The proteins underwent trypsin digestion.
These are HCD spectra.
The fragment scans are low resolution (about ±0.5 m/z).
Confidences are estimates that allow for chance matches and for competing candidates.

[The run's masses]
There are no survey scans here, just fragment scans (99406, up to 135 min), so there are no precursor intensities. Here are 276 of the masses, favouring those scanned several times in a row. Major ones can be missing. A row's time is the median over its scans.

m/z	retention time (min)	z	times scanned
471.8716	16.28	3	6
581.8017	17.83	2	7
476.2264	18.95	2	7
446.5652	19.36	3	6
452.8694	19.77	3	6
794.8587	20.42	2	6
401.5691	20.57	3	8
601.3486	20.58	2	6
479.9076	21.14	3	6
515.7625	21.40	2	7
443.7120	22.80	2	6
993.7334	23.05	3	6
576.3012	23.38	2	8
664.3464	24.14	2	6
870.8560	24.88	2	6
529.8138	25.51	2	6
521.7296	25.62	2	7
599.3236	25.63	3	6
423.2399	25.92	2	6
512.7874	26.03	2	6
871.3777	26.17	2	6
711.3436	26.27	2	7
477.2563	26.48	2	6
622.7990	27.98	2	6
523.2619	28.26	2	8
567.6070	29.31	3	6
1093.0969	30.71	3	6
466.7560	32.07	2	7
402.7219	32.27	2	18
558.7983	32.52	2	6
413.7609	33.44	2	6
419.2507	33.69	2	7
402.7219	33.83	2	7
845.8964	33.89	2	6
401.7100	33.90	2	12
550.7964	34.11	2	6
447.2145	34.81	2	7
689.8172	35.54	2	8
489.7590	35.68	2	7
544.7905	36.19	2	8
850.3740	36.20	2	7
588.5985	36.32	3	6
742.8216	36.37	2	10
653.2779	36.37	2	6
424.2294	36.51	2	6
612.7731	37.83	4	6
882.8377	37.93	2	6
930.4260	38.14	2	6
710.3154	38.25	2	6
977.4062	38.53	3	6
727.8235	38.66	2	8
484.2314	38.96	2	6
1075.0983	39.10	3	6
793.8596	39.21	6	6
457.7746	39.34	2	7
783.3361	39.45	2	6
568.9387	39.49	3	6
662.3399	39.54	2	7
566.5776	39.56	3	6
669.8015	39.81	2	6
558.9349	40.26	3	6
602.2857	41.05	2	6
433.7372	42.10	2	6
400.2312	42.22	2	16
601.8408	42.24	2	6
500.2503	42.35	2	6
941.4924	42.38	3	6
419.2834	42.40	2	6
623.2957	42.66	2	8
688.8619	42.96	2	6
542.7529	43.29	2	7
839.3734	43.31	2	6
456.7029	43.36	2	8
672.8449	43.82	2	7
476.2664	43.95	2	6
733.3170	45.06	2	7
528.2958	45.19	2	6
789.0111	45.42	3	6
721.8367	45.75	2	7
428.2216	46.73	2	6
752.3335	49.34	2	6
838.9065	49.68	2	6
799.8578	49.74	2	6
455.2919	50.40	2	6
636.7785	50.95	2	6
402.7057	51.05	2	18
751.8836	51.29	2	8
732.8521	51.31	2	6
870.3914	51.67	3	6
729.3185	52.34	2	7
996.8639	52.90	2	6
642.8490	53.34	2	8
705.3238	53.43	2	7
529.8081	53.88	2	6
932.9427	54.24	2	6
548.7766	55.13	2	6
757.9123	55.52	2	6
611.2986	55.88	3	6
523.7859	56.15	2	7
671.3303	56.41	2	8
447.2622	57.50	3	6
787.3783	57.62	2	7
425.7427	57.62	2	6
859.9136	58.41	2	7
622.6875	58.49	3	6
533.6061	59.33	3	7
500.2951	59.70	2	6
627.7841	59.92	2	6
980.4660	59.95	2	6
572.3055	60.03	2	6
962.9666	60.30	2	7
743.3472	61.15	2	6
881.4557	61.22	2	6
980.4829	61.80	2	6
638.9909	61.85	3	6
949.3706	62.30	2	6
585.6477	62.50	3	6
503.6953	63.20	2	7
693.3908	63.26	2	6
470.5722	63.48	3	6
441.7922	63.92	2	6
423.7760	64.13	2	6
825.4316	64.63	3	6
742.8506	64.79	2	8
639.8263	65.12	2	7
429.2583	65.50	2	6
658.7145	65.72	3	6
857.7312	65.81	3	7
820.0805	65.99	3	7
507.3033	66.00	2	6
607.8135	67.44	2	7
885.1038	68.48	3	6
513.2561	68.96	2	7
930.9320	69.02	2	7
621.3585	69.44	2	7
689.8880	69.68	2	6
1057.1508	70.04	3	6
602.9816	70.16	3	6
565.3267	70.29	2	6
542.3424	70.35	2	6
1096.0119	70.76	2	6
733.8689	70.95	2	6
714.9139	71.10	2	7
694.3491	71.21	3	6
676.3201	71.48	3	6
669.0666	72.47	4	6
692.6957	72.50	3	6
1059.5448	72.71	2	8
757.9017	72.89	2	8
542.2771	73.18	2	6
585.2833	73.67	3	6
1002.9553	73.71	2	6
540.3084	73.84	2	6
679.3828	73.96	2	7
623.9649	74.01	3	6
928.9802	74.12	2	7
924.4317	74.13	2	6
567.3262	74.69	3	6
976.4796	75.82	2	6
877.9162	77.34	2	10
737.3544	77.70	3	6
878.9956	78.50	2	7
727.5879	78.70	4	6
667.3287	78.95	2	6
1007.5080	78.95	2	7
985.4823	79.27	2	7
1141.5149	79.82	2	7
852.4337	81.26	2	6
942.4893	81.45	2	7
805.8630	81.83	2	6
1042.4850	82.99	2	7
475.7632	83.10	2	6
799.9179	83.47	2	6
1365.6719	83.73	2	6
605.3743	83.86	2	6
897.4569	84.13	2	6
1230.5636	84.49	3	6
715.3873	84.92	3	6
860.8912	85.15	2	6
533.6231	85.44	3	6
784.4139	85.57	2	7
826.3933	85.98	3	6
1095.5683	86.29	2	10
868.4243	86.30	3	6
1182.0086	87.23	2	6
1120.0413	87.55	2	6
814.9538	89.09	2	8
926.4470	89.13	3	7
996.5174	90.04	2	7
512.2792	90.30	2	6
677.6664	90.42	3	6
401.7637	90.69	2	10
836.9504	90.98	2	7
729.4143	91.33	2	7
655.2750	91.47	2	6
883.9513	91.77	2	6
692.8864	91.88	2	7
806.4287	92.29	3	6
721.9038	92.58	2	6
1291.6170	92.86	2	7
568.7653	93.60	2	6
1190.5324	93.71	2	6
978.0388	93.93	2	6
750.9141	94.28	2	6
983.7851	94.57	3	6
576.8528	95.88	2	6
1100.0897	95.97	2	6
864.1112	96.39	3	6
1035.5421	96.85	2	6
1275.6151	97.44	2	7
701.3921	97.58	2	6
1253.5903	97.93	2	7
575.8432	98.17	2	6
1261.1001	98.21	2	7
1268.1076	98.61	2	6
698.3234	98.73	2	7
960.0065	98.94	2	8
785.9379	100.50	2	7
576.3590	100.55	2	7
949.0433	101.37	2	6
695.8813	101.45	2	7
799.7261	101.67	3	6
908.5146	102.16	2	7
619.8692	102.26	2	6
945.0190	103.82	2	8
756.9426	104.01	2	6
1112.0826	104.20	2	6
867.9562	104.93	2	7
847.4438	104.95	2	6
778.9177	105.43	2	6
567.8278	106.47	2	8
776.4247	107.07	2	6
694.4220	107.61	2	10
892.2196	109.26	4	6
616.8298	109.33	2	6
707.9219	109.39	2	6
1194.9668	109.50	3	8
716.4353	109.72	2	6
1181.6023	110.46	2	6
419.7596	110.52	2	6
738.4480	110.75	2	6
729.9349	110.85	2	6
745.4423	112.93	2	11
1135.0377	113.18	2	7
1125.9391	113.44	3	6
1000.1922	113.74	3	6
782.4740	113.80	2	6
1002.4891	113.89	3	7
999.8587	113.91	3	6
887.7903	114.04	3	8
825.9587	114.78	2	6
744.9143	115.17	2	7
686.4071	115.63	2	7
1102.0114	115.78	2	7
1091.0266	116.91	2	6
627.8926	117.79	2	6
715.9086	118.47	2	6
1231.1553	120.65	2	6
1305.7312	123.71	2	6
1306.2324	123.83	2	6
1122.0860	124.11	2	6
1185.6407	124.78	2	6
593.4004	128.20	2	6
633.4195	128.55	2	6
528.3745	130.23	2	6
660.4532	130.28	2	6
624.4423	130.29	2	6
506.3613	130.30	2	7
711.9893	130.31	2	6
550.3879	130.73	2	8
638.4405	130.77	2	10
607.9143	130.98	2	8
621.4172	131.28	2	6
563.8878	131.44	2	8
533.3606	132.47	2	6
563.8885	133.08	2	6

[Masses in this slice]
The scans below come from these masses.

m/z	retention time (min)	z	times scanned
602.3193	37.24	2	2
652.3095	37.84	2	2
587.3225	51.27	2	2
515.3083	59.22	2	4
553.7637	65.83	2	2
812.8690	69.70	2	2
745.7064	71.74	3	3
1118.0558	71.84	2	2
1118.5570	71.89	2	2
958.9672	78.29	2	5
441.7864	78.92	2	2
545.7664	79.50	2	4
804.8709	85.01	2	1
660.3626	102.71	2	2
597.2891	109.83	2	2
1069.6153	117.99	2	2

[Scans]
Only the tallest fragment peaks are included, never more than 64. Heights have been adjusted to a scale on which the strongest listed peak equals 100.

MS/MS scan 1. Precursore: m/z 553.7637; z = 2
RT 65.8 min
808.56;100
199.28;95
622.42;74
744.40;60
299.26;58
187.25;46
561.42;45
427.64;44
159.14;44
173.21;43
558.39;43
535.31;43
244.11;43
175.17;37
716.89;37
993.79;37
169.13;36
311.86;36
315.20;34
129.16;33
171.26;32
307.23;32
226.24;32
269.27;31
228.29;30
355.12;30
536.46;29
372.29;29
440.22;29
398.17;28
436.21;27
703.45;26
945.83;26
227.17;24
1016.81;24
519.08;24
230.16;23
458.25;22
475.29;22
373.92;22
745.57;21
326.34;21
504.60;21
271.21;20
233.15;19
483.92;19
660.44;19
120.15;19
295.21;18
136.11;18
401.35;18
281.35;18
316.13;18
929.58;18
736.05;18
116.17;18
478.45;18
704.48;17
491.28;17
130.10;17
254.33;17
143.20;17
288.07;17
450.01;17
Best hit: LGQWWNM(ox)R
Probability: 0.98
Could also be: none found
Matched peaks: 808.56 is y5, 622.42 is y4, 299.26 is b3, 159.14 is imm W, 175.17 is y1, 311.86 is y4^2, 171.26 is b2, 436.21 is y3, 271.21 is a3, 281.35 is b3-H2O, 143.20 is a2

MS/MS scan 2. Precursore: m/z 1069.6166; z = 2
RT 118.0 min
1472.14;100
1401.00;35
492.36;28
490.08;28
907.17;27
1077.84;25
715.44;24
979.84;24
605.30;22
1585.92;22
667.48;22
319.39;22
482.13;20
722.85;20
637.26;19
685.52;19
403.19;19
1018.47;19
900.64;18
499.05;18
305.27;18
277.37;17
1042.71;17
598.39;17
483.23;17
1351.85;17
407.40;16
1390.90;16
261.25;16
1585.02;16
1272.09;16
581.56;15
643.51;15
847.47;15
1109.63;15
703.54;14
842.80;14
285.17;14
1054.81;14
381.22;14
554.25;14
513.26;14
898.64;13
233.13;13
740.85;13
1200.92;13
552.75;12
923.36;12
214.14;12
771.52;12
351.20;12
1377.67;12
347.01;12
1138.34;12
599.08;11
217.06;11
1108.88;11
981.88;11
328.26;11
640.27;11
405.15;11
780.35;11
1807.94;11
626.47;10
Best hit: LGAQAILAEYEPLPALVTLR
Probability: 0.60
Could also be: another sequence or form [0.40]
Matched peaks: 1472.14 is y13, 1401.00 is y12, 979.84 is y9, 667.48 is b7, 1351.85 is b13-H2O, 1585.02 is y14, 1272.09 is y11, 214.14 is a3, 1108.88 is y10

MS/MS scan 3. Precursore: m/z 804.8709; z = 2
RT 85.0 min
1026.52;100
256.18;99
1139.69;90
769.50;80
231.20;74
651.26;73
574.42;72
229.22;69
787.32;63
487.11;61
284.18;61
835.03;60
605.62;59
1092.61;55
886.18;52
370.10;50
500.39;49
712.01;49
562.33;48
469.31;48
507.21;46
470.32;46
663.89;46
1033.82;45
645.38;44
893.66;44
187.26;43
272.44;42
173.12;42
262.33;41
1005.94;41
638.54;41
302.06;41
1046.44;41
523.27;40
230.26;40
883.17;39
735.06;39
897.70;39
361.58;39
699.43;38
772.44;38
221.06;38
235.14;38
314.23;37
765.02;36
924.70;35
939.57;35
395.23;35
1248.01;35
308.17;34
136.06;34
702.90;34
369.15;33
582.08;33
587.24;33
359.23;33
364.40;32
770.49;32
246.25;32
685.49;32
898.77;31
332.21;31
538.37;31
Best hit: VSPWIEMDQDNFK
Probability: 0.98
Could also be: none found
Matched peaks: 1026.52 is y8, 256.18 is a3, 1139.69 is y9, 651.26 is y5, 284.18 is b3, 712.01 is y11^2, 187.26 is b2, 523.27 is y4

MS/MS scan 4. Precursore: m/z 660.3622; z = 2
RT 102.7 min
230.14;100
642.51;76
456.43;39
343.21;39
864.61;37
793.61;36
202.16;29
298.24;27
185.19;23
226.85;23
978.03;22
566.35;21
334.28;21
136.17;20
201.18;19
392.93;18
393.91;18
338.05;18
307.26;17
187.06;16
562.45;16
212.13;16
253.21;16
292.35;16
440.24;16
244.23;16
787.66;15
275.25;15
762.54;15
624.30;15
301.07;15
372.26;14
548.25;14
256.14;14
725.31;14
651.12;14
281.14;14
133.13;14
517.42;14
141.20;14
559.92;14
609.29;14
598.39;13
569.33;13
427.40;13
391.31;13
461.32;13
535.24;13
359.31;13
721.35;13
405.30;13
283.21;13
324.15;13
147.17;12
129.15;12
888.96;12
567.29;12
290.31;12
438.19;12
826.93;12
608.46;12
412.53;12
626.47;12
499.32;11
Best hit: DNLLAILEYQK
Probability: 0.99
Could also be: none found
Matched peaks: 230.14 is b2, 456.43 is b4, 343.21 is b3, 864.61 is y7, 793.61 is y6, 202.16 is a2, 136.17 is imm Y, 212.13 is b2-H2O, 275.25 is y2, 147.17 is y1, 129.15 is y1-H2O, 438.19 is y3 or b4-H2O

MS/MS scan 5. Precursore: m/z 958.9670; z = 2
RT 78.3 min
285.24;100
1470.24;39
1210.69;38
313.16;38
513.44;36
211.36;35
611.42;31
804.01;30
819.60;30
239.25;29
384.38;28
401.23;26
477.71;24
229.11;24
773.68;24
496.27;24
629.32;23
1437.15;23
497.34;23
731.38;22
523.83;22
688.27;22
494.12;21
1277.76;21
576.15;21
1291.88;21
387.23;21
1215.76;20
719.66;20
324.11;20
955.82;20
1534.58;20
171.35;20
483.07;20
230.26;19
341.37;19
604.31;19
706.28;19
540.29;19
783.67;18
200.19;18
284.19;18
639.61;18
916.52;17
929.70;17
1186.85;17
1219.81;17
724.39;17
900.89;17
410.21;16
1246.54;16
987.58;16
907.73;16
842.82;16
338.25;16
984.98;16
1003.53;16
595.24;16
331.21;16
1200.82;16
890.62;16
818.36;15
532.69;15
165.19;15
Best hit: GVQVPLIGGDGM(ox)DSDELAK
Probability: 0.90
Could also be: none found
Matched peaks: 285.24 is b3, 1210.69 is y12, 384.38 is b4, 200.19 is y2-H2O, 331.21 is y3

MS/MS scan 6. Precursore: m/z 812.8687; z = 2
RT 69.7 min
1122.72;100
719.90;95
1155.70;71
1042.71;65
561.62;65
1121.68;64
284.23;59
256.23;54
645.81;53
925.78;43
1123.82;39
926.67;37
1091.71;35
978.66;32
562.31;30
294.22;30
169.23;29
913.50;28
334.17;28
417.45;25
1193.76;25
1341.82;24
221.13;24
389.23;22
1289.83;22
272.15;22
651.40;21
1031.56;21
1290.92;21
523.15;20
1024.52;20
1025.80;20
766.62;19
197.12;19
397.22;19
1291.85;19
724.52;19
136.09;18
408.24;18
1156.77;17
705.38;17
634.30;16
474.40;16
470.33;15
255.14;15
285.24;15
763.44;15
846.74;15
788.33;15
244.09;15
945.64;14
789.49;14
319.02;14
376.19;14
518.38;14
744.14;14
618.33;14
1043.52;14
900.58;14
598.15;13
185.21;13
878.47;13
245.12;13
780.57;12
Compared with scan 3, this peptide measures about 16.00 Da heavier. Recurring here: scan 3's b3, y4 and y5. Moved by the same mass, divided by the ion's charge: that scan's y8 to 1042.71, y9 to 1155.70, y11^2 to 719.90.
Best hit: VSPWIEM(ox)DQDNFK
Probability: 0.99
Could also be: none found
Matched peaks: 719.90 is y11^2, 1155.70 is y9, 1042.71 is y8, 284.23 is b3, 256.23 is a3, 294.22 is y2, 169.23 is b2-H2O, 913.50 is y7, 1341.82 is y10, 651.40 is y5, 523.15 is y4, 1024.52 is y8-H2O, 766.62 is y6, 408.24 is y3, 1156.77 is y9+i, 470.33 is b4, 763.44 is y12^2, 1043.52 is y8+i

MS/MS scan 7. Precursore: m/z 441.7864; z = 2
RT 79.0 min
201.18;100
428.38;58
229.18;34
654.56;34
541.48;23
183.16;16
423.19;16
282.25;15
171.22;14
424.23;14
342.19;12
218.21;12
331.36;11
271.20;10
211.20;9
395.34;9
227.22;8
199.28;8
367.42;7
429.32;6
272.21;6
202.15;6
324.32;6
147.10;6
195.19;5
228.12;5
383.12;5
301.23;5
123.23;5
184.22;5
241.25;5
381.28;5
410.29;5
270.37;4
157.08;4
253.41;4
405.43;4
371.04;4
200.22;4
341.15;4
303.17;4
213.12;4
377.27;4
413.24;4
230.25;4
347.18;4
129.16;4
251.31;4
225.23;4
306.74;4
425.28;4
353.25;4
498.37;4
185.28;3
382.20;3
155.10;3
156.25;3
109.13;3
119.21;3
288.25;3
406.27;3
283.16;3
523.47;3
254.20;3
Best hit: DLLIPLAK
Probability: 0.99
Could also be: none found
Matched peaks: 201.18 is a2, 428.38 is y4, 229.18 is b2, 654.56 is y6, 541.48 is y5, 342.19 is b3, 218.21 is y2, 331.36 is y3, 271.20 is y5^2, 211.20 is b2-H2O, 429.32 is y4+i, 324.32 is b3-H2O, 147.10 is y1, 129.16 is y1-H2O

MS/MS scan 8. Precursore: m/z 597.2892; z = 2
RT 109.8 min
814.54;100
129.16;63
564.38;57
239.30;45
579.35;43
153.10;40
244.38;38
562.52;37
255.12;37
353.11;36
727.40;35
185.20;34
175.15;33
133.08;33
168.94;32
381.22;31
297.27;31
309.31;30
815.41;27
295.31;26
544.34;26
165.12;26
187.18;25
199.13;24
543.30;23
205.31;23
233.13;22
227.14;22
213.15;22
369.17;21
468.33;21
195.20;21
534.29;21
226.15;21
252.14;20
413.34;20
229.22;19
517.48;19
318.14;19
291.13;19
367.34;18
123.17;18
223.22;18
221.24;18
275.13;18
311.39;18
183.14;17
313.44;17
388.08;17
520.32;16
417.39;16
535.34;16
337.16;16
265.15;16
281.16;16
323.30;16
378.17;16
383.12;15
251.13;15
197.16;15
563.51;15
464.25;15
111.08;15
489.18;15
Best hit: no reliable match

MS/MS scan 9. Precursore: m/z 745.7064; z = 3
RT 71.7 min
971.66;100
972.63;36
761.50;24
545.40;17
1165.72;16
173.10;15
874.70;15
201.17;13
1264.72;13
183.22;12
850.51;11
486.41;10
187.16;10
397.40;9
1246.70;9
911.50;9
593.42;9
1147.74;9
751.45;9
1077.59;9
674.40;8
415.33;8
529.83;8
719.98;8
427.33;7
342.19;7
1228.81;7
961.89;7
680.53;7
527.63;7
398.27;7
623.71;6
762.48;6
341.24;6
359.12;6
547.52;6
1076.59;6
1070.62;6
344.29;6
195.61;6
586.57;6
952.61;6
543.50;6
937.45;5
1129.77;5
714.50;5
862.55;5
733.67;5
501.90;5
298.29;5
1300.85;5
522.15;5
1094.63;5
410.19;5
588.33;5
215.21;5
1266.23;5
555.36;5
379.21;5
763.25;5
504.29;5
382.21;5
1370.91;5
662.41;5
Best hit: EALTPESHAASAVPLSEWPSR
Probability: 0.99
Could also be: none found
Matched peaks: 971.66 is y8, 972.63 is y8+i, 761.50 is y6, 545.40 is y4, 1165.72 is b12, 874.70 is y7, 201.17 is b2, 1264.72 is b13, 183.22 is b2-H2O, 486.41 is y8^2, 397.40 is b4-H2O, 1246.70 is b13-H2O, 1147.74 is b12-H2O, 674.40 is y5, 415.33 is b4, 1228.81 is y11, 762.48 is y6+i, 341.24 is y3-H2O, 1076.59 is b11-H2O, 1070.62 is y9, 952.61 is y18-H2O^2, 862.55 is y16^2, 1094.63 is b11, 504.29 is b10^2, 1370.91 is y13

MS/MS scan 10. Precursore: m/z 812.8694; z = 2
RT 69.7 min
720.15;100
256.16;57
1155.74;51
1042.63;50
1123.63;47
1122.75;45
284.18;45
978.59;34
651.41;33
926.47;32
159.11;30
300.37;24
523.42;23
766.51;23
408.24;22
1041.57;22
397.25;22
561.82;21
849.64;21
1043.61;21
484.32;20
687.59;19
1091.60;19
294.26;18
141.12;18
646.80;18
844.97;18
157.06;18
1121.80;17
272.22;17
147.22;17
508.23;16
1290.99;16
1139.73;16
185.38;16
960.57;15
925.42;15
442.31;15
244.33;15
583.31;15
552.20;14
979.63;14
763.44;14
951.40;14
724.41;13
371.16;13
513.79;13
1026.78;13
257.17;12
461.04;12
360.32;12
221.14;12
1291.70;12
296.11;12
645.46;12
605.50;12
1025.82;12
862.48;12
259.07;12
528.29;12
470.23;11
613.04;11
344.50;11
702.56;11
The same precursor as scan 6 and at about the same time. The peaks in common include scan 6's y3, y4, y5, y6, y8, y9, y11^2 and y12^2.
Best hit: VSPWIEM(ox)DQDNFK
Probability: 0.99
Could also be: none found
Matched peaks: 720.15 is y11^2, 256.16 is a3, 1155.74 is y9, 1042.63 is y8, 284.18 is b3, 651.41 is y5, 523.42 is y4, 766.51 is y6, 408.24 is y3, 1043.61 is y8+i, 294.26 is y2, 147.22 is y1, 442.31 is a4, 583.31 is b5, 763.44 is y12^2, 470.23 is b4

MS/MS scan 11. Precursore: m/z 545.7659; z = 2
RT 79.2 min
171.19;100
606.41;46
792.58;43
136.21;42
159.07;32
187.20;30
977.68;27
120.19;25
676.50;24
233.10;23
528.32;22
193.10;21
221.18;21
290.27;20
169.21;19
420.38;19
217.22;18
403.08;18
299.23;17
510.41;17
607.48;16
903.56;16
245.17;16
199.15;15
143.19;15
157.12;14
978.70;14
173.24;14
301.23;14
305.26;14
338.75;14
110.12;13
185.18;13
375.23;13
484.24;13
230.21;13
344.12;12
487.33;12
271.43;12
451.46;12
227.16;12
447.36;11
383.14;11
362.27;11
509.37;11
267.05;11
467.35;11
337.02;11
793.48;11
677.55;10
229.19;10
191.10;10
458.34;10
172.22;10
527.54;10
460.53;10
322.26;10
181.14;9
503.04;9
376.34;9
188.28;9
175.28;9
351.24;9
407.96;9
Compared with scan 1, the neutral mass is about 16.00 Da lighter. Shared peaks include scan 1's b2, b3 and y1. Moved by the same mass: scan 1's y3 to 420.38, y4 to 606.41, y5 to 792.58.
Best hit: LGQWWNMR
Probability: 0.99
Could also be: none found
Matched peaks: 171.19 is b2, 606.41 is y4, 792.58 is y5, 159.07 is imm W, 977.68 is y7, 420.38 is y3, 299.23 is b3, 607.48 is y4+i, 903.56 is y6-NH3, 143.19 is a2, 978.70 is y7+i, 271.43 is a3, 467.35 is b4-H2O, 793.48 is y5+i, 175.28 is y1

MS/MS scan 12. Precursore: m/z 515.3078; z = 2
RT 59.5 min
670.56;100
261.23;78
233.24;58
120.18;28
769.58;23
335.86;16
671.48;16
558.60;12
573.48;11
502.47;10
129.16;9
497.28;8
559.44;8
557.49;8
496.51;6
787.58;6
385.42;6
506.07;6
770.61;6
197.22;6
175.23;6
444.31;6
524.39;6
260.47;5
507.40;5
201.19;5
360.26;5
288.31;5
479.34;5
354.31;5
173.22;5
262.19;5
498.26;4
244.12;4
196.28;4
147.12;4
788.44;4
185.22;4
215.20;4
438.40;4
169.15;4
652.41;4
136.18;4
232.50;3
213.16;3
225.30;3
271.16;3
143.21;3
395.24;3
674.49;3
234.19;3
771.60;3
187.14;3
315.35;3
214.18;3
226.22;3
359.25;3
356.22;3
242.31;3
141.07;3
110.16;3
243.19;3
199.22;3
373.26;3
Best hit: FLVPAGQGLK
Probability: 0.99
Could also be: none found
Matched peaks: 670.56 is y7, 261.23 is b2, 233.24 is a2, 769.58 is y8, 335.86 is y7^2, 671.48 is y7+i, 573.48 is y6, 502.47 is y5, 129.16 is y1-H2O, 770.61 is b8, 260.47 is y2, 771.60 is b8+i, 242.31 is y2-H2O

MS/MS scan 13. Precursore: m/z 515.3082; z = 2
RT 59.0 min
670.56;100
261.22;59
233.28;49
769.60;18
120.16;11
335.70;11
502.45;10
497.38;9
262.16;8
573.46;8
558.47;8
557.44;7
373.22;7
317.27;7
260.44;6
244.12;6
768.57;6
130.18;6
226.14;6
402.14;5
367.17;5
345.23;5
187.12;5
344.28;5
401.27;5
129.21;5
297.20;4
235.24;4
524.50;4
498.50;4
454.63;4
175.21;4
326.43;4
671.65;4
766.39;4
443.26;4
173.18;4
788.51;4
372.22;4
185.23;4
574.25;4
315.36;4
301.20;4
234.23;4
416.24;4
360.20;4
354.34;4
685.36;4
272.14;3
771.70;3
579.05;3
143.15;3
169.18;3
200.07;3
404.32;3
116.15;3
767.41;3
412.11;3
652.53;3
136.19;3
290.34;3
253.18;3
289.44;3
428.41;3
The same precursor as scan 12. Recurring here: scan 12's b2, y2, y5, y6, y7, y7^2 and y8.
Best hit: FLVPAGQGLK
Probability: 0.99
Could also be: none found
Matched peaks: 670.56 is y7, 261.22 is b2, 233.28 is a2, 769.60 is y8, 335.70 is y7^2, 502.45 is y5, 573.46 is y6, 317.27 is y3, 260.44 is y2, 130.18 is y1-NH3, 129.21 is y1-H2O, 671.65 is y7+i, 428.41 is y4-NH3

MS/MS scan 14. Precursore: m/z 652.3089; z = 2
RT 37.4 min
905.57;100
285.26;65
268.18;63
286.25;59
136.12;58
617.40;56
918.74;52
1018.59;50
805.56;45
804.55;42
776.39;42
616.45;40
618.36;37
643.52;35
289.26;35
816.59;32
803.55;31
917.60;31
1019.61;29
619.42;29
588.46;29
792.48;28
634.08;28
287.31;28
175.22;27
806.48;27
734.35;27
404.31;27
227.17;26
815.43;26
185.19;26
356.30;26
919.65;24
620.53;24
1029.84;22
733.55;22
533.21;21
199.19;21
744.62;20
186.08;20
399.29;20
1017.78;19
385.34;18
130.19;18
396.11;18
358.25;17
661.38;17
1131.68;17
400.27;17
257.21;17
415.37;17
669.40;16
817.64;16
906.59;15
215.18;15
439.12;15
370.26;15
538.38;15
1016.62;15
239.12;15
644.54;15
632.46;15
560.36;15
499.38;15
Best hit: ATLIEDQEN(deam)GGR
Probability: 0.98
Could also be: none found
Matched peaks: 905.57 is y8, 268.18 is b3-H2O, 1018.59 is y9, 776.39 is y7, 643.52 is prec-H2O^2, 289.26 is y3, 1019.61 is y9+i, 175.22 is y1, 404.31 is y4, 533.21 is y5, 399.29 is b4, 661.38 is y6, 1131.68 is y10, 906.59 is y8+i, 215.18 is y2-NH3

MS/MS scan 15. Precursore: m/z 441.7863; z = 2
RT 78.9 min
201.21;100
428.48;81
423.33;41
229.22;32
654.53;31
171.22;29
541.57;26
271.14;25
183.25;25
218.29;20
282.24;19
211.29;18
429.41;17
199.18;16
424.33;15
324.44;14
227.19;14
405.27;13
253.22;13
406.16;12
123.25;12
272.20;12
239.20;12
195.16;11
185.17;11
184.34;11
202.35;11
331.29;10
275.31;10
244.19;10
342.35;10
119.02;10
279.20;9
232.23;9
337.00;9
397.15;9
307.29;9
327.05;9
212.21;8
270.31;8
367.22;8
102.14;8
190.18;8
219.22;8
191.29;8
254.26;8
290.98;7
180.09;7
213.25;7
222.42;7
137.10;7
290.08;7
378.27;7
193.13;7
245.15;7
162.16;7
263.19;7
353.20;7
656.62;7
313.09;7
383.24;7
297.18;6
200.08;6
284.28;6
The same precursor as scan 7 and at about the same time. The peaks in common include that scan's b2, b3, y2, y3, y4, y5 and y6.
Best hit: DLLIPLAK
Probability: 0.95
Could also be: none found
Matched peaks: 201.21 is a2, 428.48 is y4, 229.22 is b2, 654.53 is y6, 541.57 is y5, 218.29 is y2, 211.29 is b2-H2O, 429.41 is y4+i, 331.29 is y3, 342.35 is b3

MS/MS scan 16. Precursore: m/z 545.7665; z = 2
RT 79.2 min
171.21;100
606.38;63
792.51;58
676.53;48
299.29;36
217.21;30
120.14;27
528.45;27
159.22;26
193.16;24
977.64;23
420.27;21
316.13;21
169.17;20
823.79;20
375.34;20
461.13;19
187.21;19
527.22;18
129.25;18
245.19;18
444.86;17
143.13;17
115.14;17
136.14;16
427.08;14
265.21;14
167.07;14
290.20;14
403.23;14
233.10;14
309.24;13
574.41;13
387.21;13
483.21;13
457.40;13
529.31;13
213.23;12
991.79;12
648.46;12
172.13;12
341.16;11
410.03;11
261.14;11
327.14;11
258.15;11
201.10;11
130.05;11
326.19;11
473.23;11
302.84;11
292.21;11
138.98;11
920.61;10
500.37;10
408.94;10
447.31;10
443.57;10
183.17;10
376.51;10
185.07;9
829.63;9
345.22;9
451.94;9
Same precursor as scan 11 and at about the same time. Shared peaks include that scan's b2, b3, y3, y4, y5 and y7.
Best hit: LGQWWNMR
Probability: 0.98
Could also be: none found
Matched peaks: 171.21 is b2, 606.38 is y4, 792.51 is y5, 299.29 is b3, 159.22 is imm W, 977.64 is y7, 420.27 is y3, 143.13 is a2, 403.23 is y3-NH3, 920.61 is y6

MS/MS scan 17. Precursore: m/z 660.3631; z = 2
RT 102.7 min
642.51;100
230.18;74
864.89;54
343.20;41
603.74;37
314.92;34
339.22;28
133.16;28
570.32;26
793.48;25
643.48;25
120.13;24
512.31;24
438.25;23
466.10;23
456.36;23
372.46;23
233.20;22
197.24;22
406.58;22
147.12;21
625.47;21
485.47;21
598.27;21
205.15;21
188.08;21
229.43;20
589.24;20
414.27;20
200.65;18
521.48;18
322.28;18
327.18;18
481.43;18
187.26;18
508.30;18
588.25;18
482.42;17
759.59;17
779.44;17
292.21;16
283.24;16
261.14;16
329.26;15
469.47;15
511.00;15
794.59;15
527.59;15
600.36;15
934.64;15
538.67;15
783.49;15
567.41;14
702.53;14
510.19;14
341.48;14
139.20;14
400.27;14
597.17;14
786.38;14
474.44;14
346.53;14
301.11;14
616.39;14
The same precursor as scan 4 and at about the same time. Recurring here: scan 4's b2, b3, b4, y1 and y6.
Best hit: DNLLAILEYQK
Probability: 0.98
Could also be: none found
Matched peaks: 230.18 is b2, 343.20 is b3, 793.48 is y6, 438.25 is y3 or b4-H2O, 456.36 is b4, 147.12 is y1, 794.59 is y6+i, 567.41 is y4

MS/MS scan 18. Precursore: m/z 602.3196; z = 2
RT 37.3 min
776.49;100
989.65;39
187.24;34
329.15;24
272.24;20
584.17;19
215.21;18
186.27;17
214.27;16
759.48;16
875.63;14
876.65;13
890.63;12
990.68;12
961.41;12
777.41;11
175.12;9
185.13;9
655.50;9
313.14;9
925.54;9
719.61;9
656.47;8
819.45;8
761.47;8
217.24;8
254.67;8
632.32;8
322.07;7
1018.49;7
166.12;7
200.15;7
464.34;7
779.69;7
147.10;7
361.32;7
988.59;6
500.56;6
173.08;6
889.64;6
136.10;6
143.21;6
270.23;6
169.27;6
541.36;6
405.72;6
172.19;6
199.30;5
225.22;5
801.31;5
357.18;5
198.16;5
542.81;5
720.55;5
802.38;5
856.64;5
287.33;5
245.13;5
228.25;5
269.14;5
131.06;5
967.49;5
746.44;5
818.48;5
Best hit: TLNVGSTEQVR
Probability: 0.99
Could also be: none found
Matched peaks: 776.49 is y7, 989.65 is y9, 187.24 is a2, 329.15 is b3, 215.21 is b2, 759.48 is y7-NH3, 875.63 is y8, 990.68 is y9+i, 777.41 is y7+i, 175.12 is y1, 655.50 is b7-H2O, 719.61 is y6, 632.32 is y5, 720.55 is y6+i

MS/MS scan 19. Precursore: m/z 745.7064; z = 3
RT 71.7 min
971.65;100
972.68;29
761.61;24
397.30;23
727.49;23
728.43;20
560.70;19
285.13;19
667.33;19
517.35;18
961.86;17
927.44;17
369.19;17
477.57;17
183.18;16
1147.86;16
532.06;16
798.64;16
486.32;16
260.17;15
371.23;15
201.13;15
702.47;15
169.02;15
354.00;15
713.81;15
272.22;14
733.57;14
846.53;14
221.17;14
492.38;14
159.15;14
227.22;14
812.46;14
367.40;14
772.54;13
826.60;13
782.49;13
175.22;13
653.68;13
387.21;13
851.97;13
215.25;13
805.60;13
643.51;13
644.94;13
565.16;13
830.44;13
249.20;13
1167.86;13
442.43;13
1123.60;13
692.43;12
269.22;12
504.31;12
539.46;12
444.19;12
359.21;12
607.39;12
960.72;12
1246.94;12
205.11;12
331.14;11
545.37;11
Same precursor as scan 9 and at about the same time. Shared peaks include that scan's b2, b10^2, y4, y6 and y8.
Best hit: EALTPESHAASAVPLSEWPSR
Probability: 0.90
Could also be: none found
Matched peaks: 971.65 is y8, 972.68 is y8+i, 761.61 is y6, 397.30 is b4-H2O, 961.86 is y18^2, 183.18 is b2-H2O, 201.13 is b2, 159.15 is imm W, 175.22 is y1, 504.31 is b10^2, 359.21 is y3, 545.37 is y4

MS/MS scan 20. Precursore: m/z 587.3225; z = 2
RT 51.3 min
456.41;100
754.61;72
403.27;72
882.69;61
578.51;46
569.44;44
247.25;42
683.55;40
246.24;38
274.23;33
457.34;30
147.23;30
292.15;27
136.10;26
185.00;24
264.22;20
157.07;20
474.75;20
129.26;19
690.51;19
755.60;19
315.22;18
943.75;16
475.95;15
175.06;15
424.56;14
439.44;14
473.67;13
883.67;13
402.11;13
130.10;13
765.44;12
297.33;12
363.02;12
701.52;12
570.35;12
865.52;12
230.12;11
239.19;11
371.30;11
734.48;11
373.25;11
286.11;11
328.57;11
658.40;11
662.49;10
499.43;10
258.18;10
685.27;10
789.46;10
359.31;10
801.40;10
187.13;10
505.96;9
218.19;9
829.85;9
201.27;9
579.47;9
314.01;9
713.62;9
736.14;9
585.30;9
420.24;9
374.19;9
Best hit: QYQANIPLAR
Probability: 0.99
Could also be: none found
Matched peaks: 456.41 is y4, 754.61 is y7, 403.27 is b3-NH3, 882.69 is y8, 578.51 is prec-H2O^2, 569.44 is y5, 683.55 is y6, 246.24 is y2, 274.23 is b2-H2O, 457.34 is y4+i, 292.15 is b2, 136.10 is imm Y, 264.22 is a2, 755.60 is y7+i, 175.06 is y1, 883.67 is y8+i, 570.35 is y5+i, 359.31 is y3, 420.24 is b3

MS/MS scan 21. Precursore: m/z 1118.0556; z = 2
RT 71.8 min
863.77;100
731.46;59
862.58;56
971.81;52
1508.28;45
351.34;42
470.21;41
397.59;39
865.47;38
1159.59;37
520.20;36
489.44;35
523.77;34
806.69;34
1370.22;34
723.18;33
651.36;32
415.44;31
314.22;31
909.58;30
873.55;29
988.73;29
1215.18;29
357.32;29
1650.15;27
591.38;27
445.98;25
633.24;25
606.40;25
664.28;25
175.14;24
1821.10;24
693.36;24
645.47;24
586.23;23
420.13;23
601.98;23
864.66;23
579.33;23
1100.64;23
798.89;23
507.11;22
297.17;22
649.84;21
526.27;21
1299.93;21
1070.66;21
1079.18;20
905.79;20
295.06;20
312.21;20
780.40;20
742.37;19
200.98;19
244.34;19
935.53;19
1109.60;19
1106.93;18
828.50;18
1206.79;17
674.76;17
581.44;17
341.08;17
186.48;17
The same neutral mass as scan 9, at another charge and at about the same time. The peaks in common include scan 9's b2, b4, y8, y9 and y16^2.
Best hit: EALTPESHAASAVPLSEWPSR
Probability: 0.99
Could also be: none found
Matched peaks: 862.58 is y16^2, 971.81 is y8, 865.47 is b8, 415.44 is b4, 314.22 is b3, 175.14 is y1, 1821.10 is y17, 1299.93 is y12, 1070.66 is y9, 200.98 is b2, 244.34 is y2-H2O

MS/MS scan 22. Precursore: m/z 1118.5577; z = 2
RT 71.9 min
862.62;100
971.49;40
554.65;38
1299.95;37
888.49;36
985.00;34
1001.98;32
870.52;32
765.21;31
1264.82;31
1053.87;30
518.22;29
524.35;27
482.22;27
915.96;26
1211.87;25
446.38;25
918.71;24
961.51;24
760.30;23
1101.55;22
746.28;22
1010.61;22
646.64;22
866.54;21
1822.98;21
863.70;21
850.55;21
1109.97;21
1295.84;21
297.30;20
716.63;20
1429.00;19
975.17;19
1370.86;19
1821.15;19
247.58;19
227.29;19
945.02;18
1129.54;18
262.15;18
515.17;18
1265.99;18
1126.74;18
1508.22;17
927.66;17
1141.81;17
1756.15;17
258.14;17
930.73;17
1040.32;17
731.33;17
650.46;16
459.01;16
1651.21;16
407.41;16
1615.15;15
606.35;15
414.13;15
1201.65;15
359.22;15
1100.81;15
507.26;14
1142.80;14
Best hit: EALTPESHAASAVPLSEWPSR via the M+1 peak
Probability: 0.99
Could also be: none found
Matched peaks: 862.62 is y16^2, 971.49 is y8, 1299.95 is y12, 1264.82 is b13, 1053.87 is y20^2, 918.71 is b9-H2O, 1370.86 is y13, 1821.15 is y17, 262.15 is y2, 1265.99 is b13+i, 1141.81 is y10, 650.46 is y12^2, 359.22 is y3, 1142.80 is y10+i

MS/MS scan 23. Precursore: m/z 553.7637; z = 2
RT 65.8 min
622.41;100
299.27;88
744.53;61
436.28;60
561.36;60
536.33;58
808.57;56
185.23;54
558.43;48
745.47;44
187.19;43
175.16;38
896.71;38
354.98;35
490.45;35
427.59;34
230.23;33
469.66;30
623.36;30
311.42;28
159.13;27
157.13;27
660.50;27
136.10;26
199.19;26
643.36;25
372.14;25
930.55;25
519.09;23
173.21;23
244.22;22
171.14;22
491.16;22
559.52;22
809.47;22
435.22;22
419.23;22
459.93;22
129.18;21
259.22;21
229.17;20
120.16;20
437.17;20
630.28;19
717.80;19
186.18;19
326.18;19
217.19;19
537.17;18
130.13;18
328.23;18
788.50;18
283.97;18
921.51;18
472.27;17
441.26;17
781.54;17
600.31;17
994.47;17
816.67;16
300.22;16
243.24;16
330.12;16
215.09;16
The same precursor as scan 1 and at about the same time. Recurring here: scan 1's b2, b3, y1, y3, y4 and y5.
Best hit: LGQWWNM(ox)R
Probability: 0.99
Could also be: none found
Matched peaks: 622.41 is y4, 299.27 is b3, 436.28 is y3, 808.57 is y5, 175.16 is y1, 623.36 is y4+i, 159.13 is imm W, 157.13 is y1-H2O, 171.14 is b2, 809.47 is y5+i, 419.23 is y3-NH3, 437.17 is y3+i

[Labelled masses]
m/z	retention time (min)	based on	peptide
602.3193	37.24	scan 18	TLNVGSTEQVR
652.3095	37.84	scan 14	ATLIEDQEN(deam)GGR
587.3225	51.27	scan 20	QYQANIPLAR
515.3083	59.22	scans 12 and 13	FLVPAGQGLK
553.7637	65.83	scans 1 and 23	LGQWWNM(ox)R
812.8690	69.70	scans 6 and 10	VSPWIEM(ox)DQDNFK
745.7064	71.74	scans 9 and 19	EALTPESHAASAVPLSEWPSR
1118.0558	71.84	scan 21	EALTPESHAASAVPLSEWPSR
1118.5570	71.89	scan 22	EALTPESHAASAVPLSEWPSR via the M+1 peak
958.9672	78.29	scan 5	GVQVPLIGGDGM(ox)DSDELAK
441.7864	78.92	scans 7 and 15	DLLIPLAK
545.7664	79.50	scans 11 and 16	LGQWWNMR
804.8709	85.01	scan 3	VSPWIEMDQDNFK
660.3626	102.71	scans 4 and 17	DNLLAILEYQK
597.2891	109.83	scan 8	unassigned
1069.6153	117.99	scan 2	LGAQAILAEYEPLPALVTLR (uncertain)